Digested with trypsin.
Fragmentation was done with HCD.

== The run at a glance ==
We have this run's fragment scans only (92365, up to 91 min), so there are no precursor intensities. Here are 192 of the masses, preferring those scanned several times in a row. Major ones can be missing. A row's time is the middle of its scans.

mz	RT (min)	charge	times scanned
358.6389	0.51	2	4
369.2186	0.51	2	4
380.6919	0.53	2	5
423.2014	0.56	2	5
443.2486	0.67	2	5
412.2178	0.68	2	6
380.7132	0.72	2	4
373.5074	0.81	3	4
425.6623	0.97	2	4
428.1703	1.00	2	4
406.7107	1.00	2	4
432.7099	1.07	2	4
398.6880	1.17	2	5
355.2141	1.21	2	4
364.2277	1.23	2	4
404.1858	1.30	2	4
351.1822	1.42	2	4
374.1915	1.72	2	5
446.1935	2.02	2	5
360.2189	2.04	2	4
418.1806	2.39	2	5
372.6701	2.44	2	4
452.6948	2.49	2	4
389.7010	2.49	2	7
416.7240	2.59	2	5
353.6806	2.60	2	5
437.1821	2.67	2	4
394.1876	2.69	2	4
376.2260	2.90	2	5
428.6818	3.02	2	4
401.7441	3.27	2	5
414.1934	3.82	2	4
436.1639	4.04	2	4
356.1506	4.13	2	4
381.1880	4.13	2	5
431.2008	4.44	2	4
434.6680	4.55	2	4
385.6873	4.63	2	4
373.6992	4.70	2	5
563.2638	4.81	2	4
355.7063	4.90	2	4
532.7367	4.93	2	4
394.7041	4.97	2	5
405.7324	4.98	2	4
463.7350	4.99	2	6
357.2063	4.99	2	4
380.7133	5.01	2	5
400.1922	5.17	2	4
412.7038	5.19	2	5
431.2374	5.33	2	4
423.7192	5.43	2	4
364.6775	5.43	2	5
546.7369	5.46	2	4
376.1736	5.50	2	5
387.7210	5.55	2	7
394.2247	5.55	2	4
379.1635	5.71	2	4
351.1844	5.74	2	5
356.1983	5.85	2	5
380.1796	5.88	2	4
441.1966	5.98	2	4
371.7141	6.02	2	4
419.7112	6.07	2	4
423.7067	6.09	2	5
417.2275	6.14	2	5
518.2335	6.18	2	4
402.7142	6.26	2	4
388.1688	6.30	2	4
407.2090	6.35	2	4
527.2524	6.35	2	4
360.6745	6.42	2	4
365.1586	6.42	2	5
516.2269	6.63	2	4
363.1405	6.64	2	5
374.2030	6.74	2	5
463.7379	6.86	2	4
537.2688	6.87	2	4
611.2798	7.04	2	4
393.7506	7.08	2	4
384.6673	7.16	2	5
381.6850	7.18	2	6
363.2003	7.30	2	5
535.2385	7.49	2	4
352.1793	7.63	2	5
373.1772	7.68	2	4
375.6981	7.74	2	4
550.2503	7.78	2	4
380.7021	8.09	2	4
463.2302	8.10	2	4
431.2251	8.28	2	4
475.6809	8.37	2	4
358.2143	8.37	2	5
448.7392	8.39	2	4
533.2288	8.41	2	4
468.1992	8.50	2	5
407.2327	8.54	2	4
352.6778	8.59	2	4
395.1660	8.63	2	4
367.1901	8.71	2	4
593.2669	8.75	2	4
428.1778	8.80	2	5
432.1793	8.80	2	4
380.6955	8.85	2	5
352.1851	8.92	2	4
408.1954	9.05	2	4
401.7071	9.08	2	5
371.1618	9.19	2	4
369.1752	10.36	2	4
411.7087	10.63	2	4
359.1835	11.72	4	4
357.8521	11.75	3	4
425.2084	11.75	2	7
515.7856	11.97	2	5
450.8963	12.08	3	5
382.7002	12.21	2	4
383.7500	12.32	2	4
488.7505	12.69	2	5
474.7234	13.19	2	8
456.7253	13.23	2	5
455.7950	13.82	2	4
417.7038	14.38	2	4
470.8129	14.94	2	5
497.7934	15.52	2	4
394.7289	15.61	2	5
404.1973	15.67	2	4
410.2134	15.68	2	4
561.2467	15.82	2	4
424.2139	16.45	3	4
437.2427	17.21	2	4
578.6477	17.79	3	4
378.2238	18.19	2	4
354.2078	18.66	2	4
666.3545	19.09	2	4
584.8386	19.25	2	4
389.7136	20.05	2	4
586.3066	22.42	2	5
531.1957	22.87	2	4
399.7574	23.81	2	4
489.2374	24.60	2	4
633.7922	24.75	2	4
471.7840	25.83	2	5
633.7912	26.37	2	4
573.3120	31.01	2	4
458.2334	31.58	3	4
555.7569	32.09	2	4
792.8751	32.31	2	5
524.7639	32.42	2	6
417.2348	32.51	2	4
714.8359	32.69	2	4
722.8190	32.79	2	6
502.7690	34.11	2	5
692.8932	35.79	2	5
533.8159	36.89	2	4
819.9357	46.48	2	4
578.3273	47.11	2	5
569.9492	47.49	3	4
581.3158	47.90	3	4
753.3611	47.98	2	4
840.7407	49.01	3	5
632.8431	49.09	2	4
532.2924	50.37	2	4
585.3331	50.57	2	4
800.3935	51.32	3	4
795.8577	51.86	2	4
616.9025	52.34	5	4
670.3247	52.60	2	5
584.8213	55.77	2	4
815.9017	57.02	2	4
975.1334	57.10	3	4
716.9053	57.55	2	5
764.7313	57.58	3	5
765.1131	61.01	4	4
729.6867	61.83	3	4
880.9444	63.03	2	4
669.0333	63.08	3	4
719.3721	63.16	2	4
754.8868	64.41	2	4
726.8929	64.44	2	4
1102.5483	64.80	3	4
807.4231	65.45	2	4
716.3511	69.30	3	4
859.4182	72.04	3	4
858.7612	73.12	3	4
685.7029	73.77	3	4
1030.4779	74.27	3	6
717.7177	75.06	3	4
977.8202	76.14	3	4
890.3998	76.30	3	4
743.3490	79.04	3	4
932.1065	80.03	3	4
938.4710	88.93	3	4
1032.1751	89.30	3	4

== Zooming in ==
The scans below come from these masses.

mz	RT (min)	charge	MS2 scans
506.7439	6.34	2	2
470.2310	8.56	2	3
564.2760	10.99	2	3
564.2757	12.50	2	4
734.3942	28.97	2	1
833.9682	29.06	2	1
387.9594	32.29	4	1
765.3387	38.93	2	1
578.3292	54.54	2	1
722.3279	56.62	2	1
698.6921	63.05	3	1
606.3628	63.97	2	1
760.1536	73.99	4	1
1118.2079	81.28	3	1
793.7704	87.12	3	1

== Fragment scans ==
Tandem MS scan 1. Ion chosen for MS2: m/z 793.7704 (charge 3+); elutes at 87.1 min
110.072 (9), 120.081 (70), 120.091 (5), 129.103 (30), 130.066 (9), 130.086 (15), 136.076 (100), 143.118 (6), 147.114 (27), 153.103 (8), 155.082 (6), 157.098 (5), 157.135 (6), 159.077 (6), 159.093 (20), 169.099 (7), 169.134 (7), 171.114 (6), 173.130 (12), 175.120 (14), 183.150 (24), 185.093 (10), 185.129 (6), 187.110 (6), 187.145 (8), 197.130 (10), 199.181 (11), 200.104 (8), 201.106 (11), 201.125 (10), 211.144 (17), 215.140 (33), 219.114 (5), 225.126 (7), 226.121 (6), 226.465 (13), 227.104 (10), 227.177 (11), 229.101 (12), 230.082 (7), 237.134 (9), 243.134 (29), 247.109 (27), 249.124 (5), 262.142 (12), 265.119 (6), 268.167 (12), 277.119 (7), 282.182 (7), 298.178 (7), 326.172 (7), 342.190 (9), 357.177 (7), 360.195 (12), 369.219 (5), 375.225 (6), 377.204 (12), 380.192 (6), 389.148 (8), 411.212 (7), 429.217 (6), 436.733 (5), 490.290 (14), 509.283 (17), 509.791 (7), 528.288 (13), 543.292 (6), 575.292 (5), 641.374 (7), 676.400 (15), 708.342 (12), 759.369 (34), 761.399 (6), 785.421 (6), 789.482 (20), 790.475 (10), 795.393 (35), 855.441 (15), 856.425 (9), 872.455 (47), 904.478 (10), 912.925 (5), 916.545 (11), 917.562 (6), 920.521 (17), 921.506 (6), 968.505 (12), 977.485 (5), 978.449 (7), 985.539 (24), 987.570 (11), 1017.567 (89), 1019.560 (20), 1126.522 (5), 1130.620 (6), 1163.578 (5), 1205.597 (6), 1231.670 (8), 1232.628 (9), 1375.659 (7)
Ranked matches:
1. SPLAFNEIIYTLPMLSVLTEK | confident
Identified fragments:
- Y immonium, 136.076
- y9, 1017.567
- F immonium, 120.081
- b8, 872.455
- b7, 759.369
- int. TL, 215.140
- y1-H2O, 129.103
- int. EI, 243.134
- int. YT-H2O, 247.109
- y1, 147.114
- b9, 985.539
- int. PL-CO, 183.150
- y7, 789.482
- y9^2, 509.283
- y8, 920.521
- int. PL, 211.144
- b8-NH3, 855.441
- y6, 676.400
- y1-NH3, 130.086
- y4, 490.290
- int. PMLSV, 528.288
- b9-NH3, 968.505
- int. LS-CO, 173.130
- int. PM, 229.101
- y3, 377.204
- int. PM-CO, 201.106
- int. II, 227.177
- int. II-CO, 199.181
- int. LS, 201.125
- int. TL-H2O, 197.130
- b2, 185.093
- y2-NH3^2, 130.066
- b11-NH3, 1232.628
- y4-NH3^2, 237.134
- int. TL-CO, 187.145
- int. PMLSVL, 641.374
- int. NEI, 357.177
- int. PLA, 282.182
- int. EI-H2O, 225.126
- int. SV-H2O, 169.099
- b3, 298.178
- int. YT, 265.119
- int. PLAFN, 543.292
- int. PMLS, 429.217
- int. SV, 187.110
- int. LA, 185.129
- int. LA-CO, 157.135
- b4, 369.219
- a2, 157.098
- int. AF, 219.114

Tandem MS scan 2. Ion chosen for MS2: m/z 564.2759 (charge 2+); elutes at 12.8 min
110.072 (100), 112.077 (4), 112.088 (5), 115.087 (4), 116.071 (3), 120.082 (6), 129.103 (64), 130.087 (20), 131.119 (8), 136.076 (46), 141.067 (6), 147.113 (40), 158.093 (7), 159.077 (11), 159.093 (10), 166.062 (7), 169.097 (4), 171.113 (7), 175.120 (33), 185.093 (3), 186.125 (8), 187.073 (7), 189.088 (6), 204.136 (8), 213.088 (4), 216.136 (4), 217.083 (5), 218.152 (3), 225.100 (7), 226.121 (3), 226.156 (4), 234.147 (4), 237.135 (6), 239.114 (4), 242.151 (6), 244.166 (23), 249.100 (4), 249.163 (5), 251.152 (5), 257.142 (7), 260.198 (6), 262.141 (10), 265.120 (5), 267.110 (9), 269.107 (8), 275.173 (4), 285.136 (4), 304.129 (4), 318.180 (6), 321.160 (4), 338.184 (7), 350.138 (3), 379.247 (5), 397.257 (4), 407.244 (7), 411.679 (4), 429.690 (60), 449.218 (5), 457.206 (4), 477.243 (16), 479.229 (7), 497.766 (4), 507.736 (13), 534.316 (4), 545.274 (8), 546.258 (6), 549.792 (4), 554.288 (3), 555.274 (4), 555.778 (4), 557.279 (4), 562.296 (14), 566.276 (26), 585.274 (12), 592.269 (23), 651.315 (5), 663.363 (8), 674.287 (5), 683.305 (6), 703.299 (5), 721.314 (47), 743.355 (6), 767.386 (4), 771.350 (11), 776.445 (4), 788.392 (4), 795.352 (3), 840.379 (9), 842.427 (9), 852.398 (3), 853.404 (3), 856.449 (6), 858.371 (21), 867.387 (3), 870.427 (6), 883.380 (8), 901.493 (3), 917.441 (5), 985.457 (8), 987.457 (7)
Ranked matches:
1. LGVHEDSTNR | confident
Identified fragments:
- H immonium, 110.072
- y7^2, 429.690
- y6, 721.314
- y1, 175.120
- y5, 592.269
- y7, 858.371
- y4, 477.243
- y9^2, 507.736
- b2, 171.113
- y1-NH3, 158.093
- b4, 407.244
- y8^2, 479.229
- a4, 379.247
- b6, 651.315
- R-NH3 immonium, 112.088
- y6-H2O, 703.299
- p-H2O^2 M+1, 555.778
- p-H2O^2, 555.274

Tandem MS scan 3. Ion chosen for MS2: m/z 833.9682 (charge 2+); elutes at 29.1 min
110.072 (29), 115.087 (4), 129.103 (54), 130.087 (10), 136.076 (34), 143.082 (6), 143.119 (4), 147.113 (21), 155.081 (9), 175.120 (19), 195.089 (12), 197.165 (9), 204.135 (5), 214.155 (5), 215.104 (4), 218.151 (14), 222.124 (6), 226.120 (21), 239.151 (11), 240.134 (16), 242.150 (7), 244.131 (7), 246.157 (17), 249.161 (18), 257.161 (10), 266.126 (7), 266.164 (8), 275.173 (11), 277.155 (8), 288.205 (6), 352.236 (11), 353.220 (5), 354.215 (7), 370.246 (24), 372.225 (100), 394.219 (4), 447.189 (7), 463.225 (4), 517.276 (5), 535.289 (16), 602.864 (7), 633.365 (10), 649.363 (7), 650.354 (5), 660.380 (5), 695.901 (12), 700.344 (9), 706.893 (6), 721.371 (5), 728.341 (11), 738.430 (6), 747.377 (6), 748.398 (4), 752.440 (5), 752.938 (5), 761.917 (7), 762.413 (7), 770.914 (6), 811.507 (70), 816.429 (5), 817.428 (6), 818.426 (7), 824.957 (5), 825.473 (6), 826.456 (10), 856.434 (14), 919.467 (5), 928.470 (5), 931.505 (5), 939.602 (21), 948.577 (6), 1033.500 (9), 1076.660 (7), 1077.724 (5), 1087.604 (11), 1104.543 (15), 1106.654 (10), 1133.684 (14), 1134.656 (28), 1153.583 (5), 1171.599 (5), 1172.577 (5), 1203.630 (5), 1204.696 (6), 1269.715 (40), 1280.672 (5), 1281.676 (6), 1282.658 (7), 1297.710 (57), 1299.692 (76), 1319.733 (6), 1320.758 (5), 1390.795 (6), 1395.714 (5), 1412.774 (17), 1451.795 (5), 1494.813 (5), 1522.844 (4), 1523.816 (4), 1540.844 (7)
Ranked matches:
1. YLADAGHKPILLEAR | confident
Identified fragments:
- y7, 811.507
- Y immonium, 136.076
- H immonium, 110.072
- y8, 939.602
- y1, 175.120
- a2, 249.161
- y2, 246.157
- b8, 856.434
- y10, 1133.684
- y13^2, 695.901
- b7, 728.341
- a7, 700.344
- b2, 277.155
- y9, 1076.660
- y11^2, 602.864
- int. AGH, 266.126
- y13, 1390.795
- y14^2 M+1, 752.938
- y12^2, 660.380
- p-H2O^2, 824.957
- y14^2, 752.440
- int. AGHK, 394.219
- b4, 463.225

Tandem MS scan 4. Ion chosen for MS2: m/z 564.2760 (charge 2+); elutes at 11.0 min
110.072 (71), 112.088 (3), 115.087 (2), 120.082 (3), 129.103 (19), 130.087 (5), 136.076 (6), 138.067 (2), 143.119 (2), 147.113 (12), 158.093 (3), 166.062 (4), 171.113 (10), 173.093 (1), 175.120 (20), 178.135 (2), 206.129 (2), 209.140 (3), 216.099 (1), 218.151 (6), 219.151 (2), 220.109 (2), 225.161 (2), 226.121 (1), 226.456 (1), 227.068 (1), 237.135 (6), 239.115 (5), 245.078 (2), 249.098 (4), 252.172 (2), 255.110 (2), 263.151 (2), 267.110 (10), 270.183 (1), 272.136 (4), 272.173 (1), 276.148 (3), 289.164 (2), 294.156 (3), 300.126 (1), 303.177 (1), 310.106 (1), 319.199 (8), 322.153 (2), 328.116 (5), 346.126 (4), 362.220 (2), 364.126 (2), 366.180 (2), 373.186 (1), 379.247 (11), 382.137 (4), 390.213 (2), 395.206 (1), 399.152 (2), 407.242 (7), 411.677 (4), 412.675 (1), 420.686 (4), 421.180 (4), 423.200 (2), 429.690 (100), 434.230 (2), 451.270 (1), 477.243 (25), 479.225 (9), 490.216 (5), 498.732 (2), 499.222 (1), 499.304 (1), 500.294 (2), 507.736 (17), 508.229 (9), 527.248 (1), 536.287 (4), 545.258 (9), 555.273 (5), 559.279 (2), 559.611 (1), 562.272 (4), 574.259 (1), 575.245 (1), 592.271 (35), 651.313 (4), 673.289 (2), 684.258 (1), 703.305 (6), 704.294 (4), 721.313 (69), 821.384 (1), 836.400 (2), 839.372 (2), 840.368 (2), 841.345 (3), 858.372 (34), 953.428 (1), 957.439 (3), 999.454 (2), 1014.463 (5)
The same precursor as scan 2, but 2 min earlier. Recurring here: scan 2's y1, y4, y5, y6, y7, y7^2, y8^2 and y9^2.
Ranked matches:
1. LGVHEDSTNR | confident
Identified fragments:
- y7^2, 429.690
- H immonium, 110.072
- y6, 721.313
- y5, 592.271
- y7, 858.372
- y4, 477.243
- y1, 175.120
- y9^2, 507.736
- a4, 379.247
- b2, 171.113
- int. HE, 267.110
- y8^2, 479.225
- b4, 407.242
- y6-H2O, 703.305
- int. VH, 237.135
- p-H2O^2, 555.273
- y9, 1014.463
- int. HE-CO, 239.115
- b5, 536.287
- b6, 651.313
- y2-NH3, 272.136
- int. HED, 382.137
- y7-H2O^2, 420.686
- int. HE-H2O, 249.098
- y6-NH3, 704.294
- y7-NH3^2, 421.180
- y1-NH3, 158.093
- int. GVH, 294.156
- R-NH3 immonium, 112.088
- int. VH-CO, 209.140
- y7-NH3, 841.345
- y8, 957.439
- int. ED, 245.078
- b3-H2O, 252.172
- y7-H2O, 840.368
- a2, 143.119
- y3, 390.213
- int. GVHE, 423.200
- y2, 289.164
- int. VHE, 366.180
- y9-H2O^2, 498.732
- int. HED-H2O, 364.126
- int. ED-H2O, 227.068
- y5-NH3, 575.245
- int. TN, 216.099
- b8-H2O, 821.384
- y3-NH3, 373.186
- y9-NH3^2, 499.222
- y5-H2O, 574.259
- b9, 953.428
- b3, 270.183

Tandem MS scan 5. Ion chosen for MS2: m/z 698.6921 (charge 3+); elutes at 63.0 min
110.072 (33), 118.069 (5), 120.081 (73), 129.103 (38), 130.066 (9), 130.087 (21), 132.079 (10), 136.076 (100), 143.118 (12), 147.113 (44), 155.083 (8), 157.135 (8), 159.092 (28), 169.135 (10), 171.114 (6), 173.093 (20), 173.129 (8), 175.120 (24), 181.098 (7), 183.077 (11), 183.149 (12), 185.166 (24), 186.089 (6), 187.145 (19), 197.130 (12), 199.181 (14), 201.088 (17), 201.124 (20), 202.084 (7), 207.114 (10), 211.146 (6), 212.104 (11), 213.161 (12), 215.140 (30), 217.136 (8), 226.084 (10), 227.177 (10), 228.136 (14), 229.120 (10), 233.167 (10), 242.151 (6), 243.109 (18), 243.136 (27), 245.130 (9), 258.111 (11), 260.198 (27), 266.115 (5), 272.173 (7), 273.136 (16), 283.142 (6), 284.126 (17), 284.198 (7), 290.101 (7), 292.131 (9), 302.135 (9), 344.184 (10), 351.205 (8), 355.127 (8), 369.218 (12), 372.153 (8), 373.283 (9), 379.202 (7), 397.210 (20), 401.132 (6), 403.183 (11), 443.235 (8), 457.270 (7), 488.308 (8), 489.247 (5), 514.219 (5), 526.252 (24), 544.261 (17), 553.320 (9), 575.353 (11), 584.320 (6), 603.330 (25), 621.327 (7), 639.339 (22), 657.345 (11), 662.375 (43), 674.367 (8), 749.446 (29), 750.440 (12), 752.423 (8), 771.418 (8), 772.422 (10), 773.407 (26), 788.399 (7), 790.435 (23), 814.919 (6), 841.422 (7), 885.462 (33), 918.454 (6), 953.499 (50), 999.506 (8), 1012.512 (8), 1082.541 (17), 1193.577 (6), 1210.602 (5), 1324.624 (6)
Ranked matches:
1. EATLELLNQEYQSSDIIK | confident
Identified fragments:
- Y immonium, 136.076
- y8, 953.499
- y1, 147.113
- y6, 662.375
- y1-H2O, 129.103
- y2, 260.198
- y7-NH3, 773.407
- b5-H2O, 526.252
- y7, 790.435
- b6-H2O, 639.339
- y1-NH3, 130.087
- a2, 173.093
- b4-H2O, 397.210
- y3^2, 187.145
- b3-H2O, 284.126
- b2, 201.088
- y9, 1082.541
- b5, 544.261
- b2-H2O, 183.077
- b6, 657.345
- int. SSDI, 403.183
- int. TLE, 344.184
- y7-H2O, 772.422
- y3, 373.283
- b3, 302.135
- int. NQE, 372.153
- y4, 488.308
- b7-H2O, 752.423
- int. SSD, 290.101
- int. TLEL, 457.270
- y10-NH3, 1193.577
- y10, 1210.602

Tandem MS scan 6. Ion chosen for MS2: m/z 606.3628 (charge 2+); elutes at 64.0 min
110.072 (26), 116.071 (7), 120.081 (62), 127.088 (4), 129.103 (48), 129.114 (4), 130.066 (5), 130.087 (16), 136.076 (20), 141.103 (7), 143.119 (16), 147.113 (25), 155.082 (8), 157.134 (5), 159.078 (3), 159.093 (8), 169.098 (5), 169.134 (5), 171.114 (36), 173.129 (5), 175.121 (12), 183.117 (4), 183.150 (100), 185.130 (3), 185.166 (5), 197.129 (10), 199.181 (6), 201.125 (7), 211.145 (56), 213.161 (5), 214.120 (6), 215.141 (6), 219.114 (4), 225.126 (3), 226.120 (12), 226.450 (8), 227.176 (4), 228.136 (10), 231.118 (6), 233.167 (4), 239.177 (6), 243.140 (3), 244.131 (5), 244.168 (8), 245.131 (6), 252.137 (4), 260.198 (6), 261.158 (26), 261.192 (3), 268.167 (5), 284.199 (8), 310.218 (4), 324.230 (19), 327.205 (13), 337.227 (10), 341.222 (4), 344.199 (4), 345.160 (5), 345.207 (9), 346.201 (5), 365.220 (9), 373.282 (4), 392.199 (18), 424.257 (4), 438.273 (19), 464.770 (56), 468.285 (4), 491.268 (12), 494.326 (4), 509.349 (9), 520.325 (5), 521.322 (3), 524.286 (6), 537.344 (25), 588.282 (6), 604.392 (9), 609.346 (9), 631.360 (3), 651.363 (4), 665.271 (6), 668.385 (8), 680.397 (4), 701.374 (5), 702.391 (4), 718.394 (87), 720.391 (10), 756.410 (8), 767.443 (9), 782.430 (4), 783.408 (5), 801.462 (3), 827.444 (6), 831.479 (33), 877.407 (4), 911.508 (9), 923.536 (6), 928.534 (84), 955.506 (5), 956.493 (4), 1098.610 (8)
Ranked matches:
1. LGLPILNVMNK | confident
Identified fragments:
- y6, 718.394
- y8, 928.534
- y8^2, 464.770
- y1-H2O, 129.103
- b2, 171.114
- y7, 831.479
- y2, 261.158
- y1, 147.113
- int. PILNV, 537.344
- int. PILN, 438.273
- int. LPI, 324.230
- y3, 392.199
- a2, 143.119
- y1-NH3, 130.087
- int. LNV, 327.205
- y4, 491.268
- y8-NH3, 911.508
- b3, 284.199
- int. PILNVM, 668.385
- y5-NH3, 588.282
- int. NVM, 345.160
- y2-NH3, 244.131
- int. GLP, 268.167
- y6-NH3, 701.374
- int. ILN, 341.222

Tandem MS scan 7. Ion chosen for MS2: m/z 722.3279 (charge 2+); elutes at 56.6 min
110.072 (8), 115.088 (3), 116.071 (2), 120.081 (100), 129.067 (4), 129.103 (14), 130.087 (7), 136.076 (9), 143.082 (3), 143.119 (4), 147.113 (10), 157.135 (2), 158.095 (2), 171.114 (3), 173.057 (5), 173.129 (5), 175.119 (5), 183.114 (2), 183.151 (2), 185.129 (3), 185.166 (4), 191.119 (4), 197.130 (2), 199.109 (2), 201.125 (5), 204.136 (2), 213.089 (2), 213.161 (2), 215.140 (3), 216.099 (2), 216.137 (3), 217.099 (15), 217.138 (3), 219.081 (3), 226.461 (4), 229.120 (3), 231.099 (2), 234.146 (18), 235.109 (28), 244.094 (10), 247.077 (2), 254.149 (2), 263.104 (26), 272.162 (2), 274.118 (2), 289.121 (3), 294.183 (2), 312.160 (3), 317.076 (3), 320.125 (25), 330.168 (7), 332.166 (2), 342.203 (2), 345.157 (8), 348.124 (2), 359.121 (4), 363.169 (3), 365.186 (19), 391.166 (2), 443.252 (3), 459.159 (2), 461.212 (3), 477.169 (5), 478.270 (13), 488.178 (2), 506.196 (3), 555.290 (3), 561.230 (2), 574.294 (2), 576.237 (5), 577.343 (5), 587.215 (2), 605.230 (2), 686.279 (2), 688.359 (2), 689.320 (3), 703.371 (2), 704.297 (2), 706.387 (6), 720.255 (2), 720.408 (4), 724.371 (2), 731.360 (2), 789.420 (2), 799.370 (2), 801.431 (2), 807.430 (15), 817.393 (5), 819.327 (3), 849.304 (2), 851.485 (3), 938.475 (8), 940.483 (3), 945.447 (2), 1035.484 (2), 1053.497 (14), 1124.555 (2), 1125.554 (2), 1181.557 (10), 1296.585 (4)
Ranked matches:
1. FDGADMTEVIMSK | confident
Identified fragments:
- F immonium, 120.081
- a2, 235.109
- b2, 263.104
- b3, 320.125
- y3, 365.186
- y2, 234.146
- y7, 807.430
- y1-H2O, 129.103
- y9, 1053.497
- y4, 478.270
- y1, 147.113
- int. DGA, 244.094
- y11, 1181.557
- y8, 938.475
- int. TEV, 330.168
- y1-NH3, 130.087
- y6, 706.387
- y5, 577.343
- int. DMTE, 477.169
- int. EV-CO, 201.125
- int. DG, 173.057
- int. GA, 129.067
- y12, 1296.585
- int. VI-CO, 185.166
- int. DGAD, 359.121
- int. MS, 219.081
- a4, 363.169
- b5, 506.196
- int. EV, 229.120
- int. TEVI, 443.252
- y2-H2O, 216.137
- int. MTEV, 461.212
- int. DMT, 348.124
- y7-H2O, 789.420
- b4, 391.166
- int. TE, 231.099
- y9-H2O, 1035.484
- int. IMS, 332.166
- int. EVI, 342.203
- b5-H2O, 488.178
- int. TE-H2O, 213.089
- b8-H2O, 849.304
- int. DM, 247.077
- int. VI, 213.161

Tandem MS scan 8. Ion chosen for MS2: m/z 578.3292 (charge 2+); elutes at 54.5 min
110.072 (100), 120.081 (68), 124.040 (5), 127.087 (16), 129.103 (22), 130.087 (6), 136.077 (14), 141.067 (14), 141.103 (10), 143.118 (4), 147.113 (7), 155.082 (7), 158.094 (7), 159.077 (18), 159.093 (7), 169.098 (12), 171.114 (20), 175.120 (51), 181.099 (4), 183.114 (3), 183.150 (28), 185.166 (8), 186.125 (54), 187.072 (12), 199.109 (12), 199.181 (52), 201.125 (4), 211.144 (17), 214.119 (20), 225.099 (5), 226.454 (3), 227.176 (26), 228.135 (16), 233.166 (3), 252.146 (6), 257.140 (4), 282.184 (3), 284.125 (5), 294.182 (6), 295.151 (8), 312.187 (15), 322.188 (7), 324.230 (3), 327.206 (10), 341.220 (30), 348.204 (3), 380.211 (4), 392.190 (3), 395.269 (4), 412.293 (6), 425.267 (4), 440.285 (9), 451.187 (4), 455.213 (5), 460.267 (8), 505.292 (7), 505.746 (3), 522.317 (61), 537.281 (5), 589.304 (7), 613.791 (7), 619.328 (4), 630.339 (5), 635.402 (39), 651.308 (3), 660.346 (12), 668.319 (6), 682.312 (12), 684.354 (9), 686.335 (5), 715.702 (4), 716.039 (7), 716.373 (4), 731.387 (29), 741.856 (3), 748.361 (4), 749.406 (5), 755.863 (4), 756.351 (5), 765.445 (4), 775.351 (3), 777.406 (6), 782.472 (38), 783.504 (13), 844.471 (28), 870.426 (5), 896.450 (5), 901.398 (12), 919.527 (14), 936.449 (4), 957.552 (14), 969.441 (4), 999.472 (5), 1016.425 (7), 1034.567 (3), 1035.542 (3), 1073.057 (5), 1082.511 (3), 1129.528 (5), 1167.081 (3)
Ranked matches:
1. TPLLAAWVER | confident
Identified fragments:
- y1, 175.120
- y6, 731.387
- y7, 844.471
- a2, 171.114
- b3, 312.187
- y8, 957.552
- y5, 660.346
- b2, 199.109
- y4, 589.304
- W immonium, 159.093
- y1-NH3, 158.094
- b3-H2O, 294.182
- b2-H2O, 181.099
Likely co-fragmented peptide: IINVIGEPIDERGDINTDHFLPIHR (5+), giving b2 227.176, b3 341.220, b4 440.285, y4 522.317, y5 635.402, y6 782.472, y7 919.527

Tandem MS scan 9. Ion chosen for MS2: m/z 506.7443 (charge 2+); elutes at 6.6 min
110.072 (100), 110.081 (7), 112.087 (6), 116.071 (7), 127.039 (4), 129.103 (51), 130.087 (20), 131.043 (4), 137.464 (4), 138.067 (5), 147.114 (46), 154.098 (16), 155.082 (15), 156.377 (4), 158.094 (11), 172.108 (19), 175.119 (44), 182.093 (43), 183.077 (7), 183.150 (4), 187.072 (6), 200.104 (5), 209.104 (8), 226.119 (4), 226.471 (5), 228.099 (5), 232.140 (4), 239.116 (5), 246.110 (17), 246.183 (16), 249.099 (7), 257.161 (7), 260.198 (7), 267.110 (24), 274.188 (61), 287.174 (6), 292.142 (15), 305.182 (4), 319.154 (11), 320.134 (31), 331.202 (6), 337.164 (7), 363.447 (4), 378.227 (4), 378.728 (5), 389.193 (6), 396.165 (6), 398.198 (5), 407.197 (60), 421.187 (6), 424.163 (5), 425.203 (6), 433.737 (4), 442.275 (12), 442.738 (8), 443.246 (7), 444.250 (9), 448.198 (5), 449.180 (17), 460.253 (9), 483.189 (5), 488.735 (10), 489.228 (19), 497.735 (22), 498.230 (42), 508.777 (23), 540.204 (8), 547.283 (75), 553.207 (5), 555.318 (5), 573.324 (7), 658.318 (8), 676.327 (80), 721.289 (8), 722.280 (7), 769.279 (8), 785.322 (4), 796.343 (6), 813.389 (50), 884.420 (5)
Ranked matches:
1. QAHESGEVR | confident
Identified fragments:
- H immonium, 110.072
- y6, 676.327
- y5, 547.283
- y2, 274.188
- y7^2, 407.197
- y7, 813.389
- y1, 175.119
- b2-H2O, 182.093
- p-NH3^2, 498.230
- b3-NH3, 320.134
- int. HE, 267.110
- p-H2O^2, 497.735
- a2, 172.108
- b4-NH3, 449.180
- b3-H2O, 319.154
- y1-NH3, 158.094
- y4, 460.253
- y6-H2O, 658.318
- int. AH, 209.104
- b7-H2O, 721.289
- int. HE-H2O, 249.099
- b7-NH3, 722.280
- y2-NH3, 257.161
- b3, 337.164
- b2-NH3, 183.077
- int. GE, 187.072
- R-NH3 immonium, 112.087
- b2, 200.104
- b4-H2O, 448.198
- int. HE-CO, 239.116
- y8, 884.420

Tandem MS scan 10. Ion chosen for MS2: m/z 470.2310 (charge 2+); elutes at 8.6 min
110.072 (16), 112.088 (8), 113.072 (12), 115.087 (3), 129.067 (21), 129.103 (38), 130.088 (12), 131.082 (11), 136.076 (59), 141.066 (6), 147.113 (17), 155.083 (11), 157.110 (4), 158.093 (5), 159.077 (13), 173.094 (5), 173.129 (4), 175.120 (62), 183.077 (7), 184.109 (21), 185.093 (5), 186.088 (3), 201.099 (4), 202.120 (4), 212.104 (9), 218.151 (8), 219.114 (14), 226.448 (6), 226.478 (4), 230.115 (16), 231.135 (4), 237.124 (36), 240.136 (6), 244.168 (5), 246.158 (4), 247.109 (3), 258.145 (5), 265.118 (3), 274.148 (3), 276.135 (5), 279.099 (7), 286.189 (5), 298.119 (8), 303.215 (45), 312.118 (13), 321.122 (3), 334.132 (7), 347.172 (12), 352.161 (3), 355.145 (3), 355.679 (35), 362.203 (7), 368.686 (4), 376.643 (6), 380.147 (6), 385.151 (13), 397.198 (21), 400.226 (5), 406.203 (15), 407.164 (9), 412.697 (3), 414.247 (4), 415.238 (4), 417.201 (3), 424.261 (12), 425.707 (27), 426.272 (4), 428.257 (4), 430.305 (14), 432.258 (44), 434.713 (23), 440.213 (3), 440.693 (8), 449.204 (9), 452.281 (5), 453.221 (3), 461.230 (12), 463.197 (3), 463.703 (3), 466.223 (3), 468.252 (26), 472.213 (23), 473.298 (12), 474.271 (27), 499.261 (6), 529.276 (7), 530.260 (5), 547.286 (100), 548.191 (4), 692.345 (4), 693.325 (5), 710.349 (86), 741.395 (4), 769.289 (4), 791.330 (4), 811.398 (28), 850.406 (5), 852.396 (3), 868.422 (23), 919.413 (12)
Ranked matches:
1. AGTYDEKR | confident
Identified fragments:
- y4, 547.286
- y5, 710.349
- y1, 175.120
- Y immonium, 136.076
- y2, 303.215
- y3, 432.258
- int. TY-CO, 237.124
- y5^2, 355.679
- y6, 811.398
- y7-H2O^2, 425.707
- y7^2, 434.713
- y7, 868.422
- b2, 129.067
- y6-H2O^2, 397.198
- b3, 230.115
- y6^2, 406.203
- int. GT, 159.077
- p-H2O^2, 461.230
- int. GT-CO, 131.082
- b3-H2O, 212.104
- R-NH3 immonium, 112.088
- y4-H2O, 529.276
- int. YD, 279.099
- int. TYD, 380.147
- int. GT-H2O, 141.066
- int. EK-H2O, 240.136
- y4-NH3, 530.260
- y5-NH3, 693.325
- int. EK, 258.145
- y1-NH3, 158.093
- y2-NH3, 286.189
- y7-H2O, 850.406
- a3, 202.120
- y3-H2O, 414.247
- y1-H2O, 157.110
- y5-H2O, 692.345
- int. TY, 265.118
- int. TY-H2O, 247.109
- y4^2, 274.148

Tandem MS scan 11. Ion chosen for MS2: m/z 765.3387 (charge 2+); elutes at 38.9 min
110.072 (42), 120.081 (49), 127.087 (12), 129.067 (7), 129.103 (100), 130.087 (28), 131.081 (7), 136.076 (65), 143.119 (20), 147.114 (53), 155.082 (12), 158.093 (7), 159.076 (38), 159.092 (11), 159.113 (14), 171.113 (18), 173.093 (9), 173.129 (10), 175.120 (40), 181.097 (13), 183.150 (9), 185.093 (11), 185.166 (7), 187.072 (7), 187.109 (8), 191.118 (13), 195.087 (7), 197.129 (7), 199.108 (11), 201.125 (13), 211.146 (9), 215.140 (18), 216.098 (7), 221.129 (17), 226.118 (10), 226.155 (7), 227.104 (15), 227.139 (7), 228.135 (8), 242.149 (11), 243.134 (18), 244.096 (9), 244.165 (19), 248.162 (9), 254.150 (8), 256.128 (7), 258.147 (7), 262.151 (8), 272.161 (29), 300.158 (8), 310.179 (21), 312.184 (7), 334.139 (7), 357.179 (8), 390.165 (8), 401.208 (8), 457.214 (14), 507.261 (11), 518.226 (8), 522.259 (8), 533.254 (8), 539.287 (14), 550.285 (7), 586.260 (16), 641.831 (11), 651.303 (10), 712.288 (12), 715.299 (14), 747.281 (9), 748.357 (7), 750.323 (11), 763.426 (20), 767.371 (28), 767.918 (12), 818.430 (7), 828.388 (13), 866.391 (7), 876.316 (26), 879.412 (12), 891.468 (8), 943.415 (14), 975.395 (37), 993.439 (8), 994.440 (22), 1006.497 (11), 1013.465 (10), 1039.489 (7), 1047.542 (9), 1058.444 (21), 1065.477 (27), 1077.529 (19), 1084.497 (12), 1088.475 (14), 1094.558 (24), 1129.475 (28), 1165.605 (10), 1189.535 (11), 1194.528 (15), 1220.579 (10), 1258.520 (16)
Ranked matches:
1. TGLEADDLEEM[Oxidation]YK | confident
Identified fragments:
- y1-H2O, 129.103
- Y immonium, 136.076
- y1, 147.114
- b2, 159.076
- b3, 272.161
- y1-NH3, 130.087
- y9, 1129.475
- y9-CH4SO, 1065.477
- y8-CH4SO, 994.440
- y8, 1058.444
- y2, 310.179
- a3, 244.165
- y10, 1258.520
- y4, 586.260
- y10-CH4SO, 1194.528
- y3, 457.214
- y5, 715.299
- y7, 943.415
- y6, 828.388
- y7-CH4SO, 879.412
- y5-CH4SO, 651.303
- y4-CH4SO, 522.259
- b3-H2O, 254.150
- b4, 401.208
- int. GLE, 300.158
- a2, 131.081

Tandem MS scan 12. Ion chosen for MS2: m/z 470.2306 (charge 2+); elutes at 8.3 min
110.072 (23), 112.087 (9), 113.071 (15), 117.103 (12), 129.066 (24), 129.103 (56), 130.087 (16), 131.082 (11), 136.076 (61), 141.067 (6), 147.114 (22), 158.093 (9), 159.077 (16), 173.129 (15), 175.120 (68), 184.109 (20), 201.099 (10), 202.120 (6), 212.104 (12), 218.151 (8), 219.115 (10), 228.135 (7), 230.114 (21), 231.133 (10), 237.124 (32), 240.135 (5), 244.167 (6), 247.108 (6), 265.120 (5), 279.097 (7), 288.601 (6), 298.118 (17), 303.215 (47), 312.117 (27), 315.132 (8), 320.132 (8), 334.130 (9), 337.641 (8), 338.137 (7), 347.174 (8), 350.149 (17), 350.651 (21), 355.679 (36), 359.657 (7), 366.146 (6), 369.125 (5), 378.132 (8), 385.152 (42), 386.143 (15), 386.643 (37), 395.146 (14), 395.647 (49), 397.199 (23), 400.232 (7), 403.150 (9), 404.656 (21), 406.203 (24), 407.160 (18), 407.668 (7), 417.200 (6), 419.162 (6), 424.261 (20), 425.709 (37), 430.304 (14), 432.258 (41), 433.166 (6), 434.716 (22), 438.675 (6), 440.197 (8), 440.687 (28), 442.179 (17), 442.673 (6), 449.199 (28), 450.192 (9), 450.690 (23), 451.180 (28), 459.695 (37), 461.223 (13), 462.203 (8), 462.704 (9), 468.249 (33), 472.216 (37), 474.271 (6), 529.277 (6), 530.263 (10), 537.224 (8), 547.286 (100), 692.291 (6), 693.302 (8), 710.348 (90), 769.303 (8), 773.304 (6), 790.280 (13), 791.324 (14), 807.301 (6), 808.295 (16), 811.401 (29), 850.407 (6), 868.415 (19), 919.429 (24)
Same precursor as scan 10 and at about the same time. Shared peaks include that scan's y3, y4, y5, y5^2, y6, y6^2, y7 and y7^2.
Ranked matches:
1. AGTYDEKR | confident
Identified fragments:
- y4, 547.286
- y5, 710.348
- y1, 175.120
- Y immonium, 136.076
- y2, 303.215
- y3, 432.258
- y7-H2O^2, 425.709
- y5^2, 355.679
- y6, 811.401
- y6^2, 406.203
- b2, 129.066
- y6-H2O^2, 397.199
- y7^2, 434.716
- b3, 230.114
- y7, 868.415
- p-H2O^2, 461.223
- b3-H2O, 212.104
- y4-NH3, 530.263
- R-NH3 immonium, 112.087
- y1-NH3, 158.093
- y7-H2O, 850.407
- a3, 202.120
- y4-H2O, 529.277

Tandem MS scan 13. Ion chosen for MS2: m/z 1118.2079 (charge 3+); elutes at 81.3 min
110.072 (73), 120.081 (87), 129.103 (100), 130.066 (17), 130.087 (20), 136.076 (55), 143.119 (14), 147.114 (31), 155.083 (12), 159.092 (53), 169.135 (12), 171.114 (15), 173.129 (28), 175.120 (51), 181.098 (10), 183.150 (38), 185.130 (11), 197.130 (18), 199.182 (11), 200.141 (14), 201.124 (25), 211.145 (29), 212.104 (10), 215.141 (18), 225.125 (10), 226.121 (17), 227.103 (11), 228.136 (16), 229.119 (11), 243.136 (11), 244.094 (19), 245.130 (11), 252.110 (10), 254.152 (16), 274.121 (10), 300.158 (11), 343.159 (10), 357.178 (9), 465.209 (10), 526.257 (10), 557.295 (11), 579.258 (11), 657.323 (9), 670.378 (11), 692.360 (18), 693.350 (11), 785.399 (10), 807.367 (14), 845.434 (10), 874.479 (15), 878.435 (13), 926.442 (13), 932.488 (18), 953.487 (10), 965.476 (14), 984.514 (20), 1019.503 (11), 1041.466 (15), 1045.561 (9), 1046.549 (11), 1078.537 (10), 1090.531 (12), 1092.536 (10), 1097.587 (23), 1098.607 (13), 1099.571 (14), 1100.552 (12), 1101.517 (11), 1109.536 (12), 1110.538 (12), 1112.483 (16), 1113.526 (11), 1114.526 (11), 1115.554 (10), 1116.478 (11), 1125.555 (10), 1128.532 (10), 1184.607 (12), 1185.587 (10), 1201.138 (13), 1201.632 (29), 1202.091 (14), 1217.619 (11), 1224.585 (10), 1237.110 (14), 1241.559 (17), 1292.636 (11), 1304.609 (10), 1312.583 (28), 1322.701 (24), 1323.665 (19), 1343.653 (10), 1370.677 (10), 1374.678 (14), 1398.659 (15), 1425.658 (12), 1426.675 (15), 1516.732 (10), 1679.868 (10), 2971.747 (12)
Ranked matches:
1. KIEDAIDQAISWLDSNQLAEADEFEDKMK | fairly confident
Identified fragments:
- y1-H2O, 129.103
- F immonium, 120.081
- W immonium, 159.092
- y1, 147.114
- y11, 1312.583
- b10, 1097.587
- b9, 984.514
- y1-NH3, 130.087
- y10, 1241.559
- y9, 1112.483
- y8, 1041.466
- y24^2, 1398.659
- y7, 926.442
- y12, 1425.658
- b11, 1184.607
- int. DAI, 300.158
- b6, 670.378
- b5, 557.295
- b12, 1370.677
- b7, 785.399
- y19^2, 1128.532
- b24-NH3^2, 1343.653
- int. IDQ, 357.178

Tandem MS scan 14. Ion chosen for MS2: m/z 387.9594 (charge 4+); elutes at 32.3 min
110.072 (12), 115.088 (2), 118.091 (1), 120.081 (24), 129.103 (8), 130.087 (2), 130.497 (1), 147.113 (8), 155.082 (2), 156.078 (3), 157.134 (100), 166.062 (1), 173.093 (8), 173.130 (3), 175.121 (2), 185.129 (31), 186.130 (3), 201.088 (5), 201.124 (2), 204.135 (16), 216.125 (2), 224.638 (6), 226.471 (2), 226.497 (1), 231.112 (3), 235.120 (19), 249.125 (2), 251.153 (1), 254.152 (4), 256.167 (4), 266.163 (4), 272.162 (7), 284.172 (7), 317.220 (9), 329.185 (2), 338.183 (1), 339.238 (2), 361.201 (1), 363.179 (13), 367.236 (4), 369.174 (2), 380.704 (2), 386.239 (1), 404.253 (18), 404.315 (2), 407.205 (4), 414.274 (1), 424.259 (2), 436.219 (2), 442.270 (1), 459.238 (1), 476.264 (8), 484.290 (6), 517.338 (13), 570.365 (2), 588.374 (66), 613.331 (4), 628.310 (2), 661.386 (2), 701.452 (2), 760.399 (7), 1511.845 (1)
Ranked matches:
1. PHQLLAEFESIHK | confident
Identified fragments:
- F immonium, 120.081
- b2, 235.120
- b3, 363.179
- H immonium, 110.072
- b4, 476.264
- y1-H2O, 129.103
- y1, 147.113
- y2, 284.172
- y6, 760.399
- y4, 484.290
- y5, 613.331
- y2-H2O, 266.163
- y6^2, 380.704
- y1-NH3, 130.087
- y7-H2O^2, 436.219
- int. SIH, 338.183
- b4-NH3, 459.238

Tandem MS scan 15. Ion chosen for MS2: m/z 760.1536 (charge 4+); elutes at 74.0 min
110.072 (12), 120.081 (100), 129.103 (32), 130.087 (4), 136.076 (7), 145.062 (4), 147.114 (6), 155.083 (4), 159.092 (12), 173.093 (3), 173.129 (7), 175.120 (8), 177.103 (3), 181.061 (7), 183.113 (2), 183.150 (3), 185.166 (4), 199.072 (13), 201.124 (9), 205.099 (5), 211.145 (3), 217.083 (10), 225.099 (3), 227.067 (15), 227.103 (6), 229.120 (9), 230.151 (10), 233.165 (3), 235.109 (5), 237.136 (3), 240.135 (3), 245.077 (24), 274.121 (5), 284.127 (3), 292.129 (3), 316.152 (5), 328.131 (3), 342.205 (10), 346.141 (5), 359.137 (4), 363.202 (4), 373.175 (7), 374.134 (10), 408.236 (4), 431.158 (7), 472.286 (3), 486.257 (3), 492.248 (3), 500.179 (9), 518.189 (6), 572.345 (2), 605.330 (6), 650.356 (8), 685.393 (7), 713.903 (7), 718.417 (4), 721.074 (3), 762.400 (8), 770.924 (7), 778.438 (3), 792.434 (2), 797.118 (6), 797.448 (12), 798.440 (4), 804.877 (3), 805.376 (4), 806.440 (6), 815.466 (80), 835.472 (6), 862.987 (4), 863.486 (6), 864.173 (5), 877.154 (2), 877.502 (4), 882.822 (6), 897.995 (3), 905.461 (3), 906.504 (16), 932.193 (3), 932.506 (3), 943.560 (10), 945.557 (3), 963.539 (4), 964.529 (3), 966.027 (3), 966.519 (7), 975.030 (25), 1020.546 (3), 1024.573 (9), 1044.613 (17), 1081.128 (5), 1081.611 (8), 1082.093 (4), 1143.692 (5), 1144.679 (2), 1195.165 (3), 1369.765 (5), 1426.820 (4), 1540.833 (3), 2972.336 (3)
Ranked matches:
1. EDFGSIDILVHSLANGPEVTKPLLETSR | confident
Identified fragments:
- F immonium, 120.081
- y7, 815.466
- y18^2, 975.030
- b2, 245.077
- y9, 1044.613
- y17^2, 906.504
- b2-H2O, 227.067
- y7-H2O, 797.448
- H immonium, 110.072
- int. TK, 230.151
- a2, 217.083
- y8, 943.560
- int. IDI, 342.205
- b3-H2O, 374.134
- int. SI, 201.124
- int. ID, 229.120
- y19^2, 1024.573
- y18^3, 650.356
- y1, 175.120
- y14-NH3^2, 762.400
- int. SI-CO, 173.129
- y18-NH3^2, 966.519
- int. GSID, 373.175
- y14^2, 770.924
- b4-H2O, 431.158
- y13^2, 713.903
- y12^2, 685.393
- y15^2, 806.440
- y25^3, 882.822
- y16^2 M+1, 863.486
- y5, 605.330
- b5-H2O, 518.189
- y22^3, 797.118
- int. PE, 227.103
- int. SID, 316.152
- int. FGS-H2O, 274.121
- y10, 1143.692
- y12, 1369.765
- int. FG, 205.099
- y3, 363.202
- int. GS, 145.062
- int. GP, 155.083
- y16^2, 862.987
- y7^2, 408.236
- y7-NH3, 798.440
- y6, 718.417
- y13, 1426.820
- int. VH, 237.136
- int. PL-CO, 183.150
- int. FGS, 292.129
- y4, 492.248
- y18-H2O^2, 966.027
- int. HS, 225.099
- int. PL, 211.145
- y22^2, 1195.165
- y8^2, 472.286
- y17-NH3^2, 897.995
- int. FG-CO, 177.103
- y14, 1540.833
- y20^3, 721.074
- int. GPE, 284.127
- int. SI-H2O, 183.113
- y10^2, 572.345

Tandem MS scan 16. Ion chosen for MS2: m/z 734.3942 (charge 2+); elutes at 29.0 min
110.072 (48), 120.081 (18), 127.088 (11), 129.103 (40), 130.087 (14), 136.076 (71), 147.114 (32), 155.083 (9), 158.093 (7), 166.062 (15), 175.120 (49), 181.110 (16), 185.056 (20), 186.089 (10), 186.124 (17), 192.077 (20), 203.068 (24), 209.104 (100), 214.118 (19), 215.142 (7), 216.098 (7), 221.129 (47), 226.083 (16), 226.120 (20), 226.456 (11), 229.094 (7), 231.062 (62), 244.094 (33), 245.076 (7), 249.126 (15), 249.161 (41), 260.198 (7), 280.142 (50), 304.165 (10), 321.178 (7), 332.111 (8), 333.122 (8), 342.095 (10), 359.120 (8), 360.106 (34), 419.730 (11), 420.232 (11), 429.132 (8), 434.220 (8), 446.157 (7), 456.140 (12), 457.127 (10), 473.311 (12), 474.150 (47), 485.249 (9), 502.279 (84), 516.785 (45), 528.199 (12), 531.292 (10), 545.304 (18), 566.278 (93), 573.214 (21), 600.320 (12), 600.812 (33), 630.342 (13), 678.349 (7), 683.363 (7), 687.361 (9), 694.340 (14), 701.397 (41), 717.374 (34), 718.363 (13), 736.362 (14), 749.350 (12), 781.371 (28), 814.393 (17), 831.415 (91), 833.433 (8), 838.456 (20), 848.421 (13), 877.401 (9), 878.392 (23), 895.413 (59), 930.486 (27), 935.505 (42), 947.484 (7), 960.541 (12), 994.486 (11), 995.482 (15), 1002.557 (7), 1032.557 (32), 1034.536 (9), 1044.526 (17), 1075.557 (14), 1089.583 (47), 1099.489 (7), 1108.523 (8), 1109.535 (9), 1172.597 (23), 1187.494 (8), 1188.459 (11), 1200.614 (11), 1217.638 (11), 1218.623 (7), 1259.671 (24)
Ranked matches:
1. AHALDTGETVNVLK | confident
Identified fragments:
- b2, 209.104
- b3, 280.142
- H immonium, 110.072
- y1-H2O, 129.103
- y1, 147.114
- a2, 181.110
- b10, 995.482
- y10, 1075.557
- y1-NH3, 130.087
- y12^2, 630.342
- y4, 473.311
- y9, 960.541
- b11, 1109.535
- y2, 260.198
Likely co-fragmented peptide: DDENVNSQPFM[Oxidation]R (2+), giving y1 175.120, b2 231.062, b3 360.106, b4 474.150, y4 566.278, b5 573.214, y5 694.340, y6 781.371, y7 895.413, y8 994.486, y9 1108.523

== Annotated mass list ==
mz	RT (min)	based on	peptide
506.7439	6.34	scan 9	QAHESGEVR
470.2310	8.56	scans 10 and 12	AGTYDEKR
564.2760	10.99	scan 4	LGVHEDSTNR
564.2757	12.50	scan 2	LGVHEDSTNR
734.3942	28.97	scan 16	AHALDTGETVNVLK
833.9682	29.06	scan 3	YLADAGHKPILLEAR
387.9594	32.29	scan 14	PHQLLAEFESIHK
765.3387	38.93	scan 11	TGLEADDLEEM[Oxidation]YK
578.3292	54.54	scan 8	TPLLAAWVER
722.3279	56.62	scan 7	FDGADMTEVIMSK
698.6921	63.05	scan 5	EATLELLNQEYQSSDIIK
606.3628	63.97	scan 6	LGLPILNVMNK
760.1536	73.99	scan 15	EDFGSIDILVHSLANGPEVTKPLLETSR
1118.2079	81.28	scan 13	KIEDAIDQAISWLDSNQLAEADEFEDKMK
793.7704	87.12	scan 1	SPLAFNEIIYTLPMLSVLTEK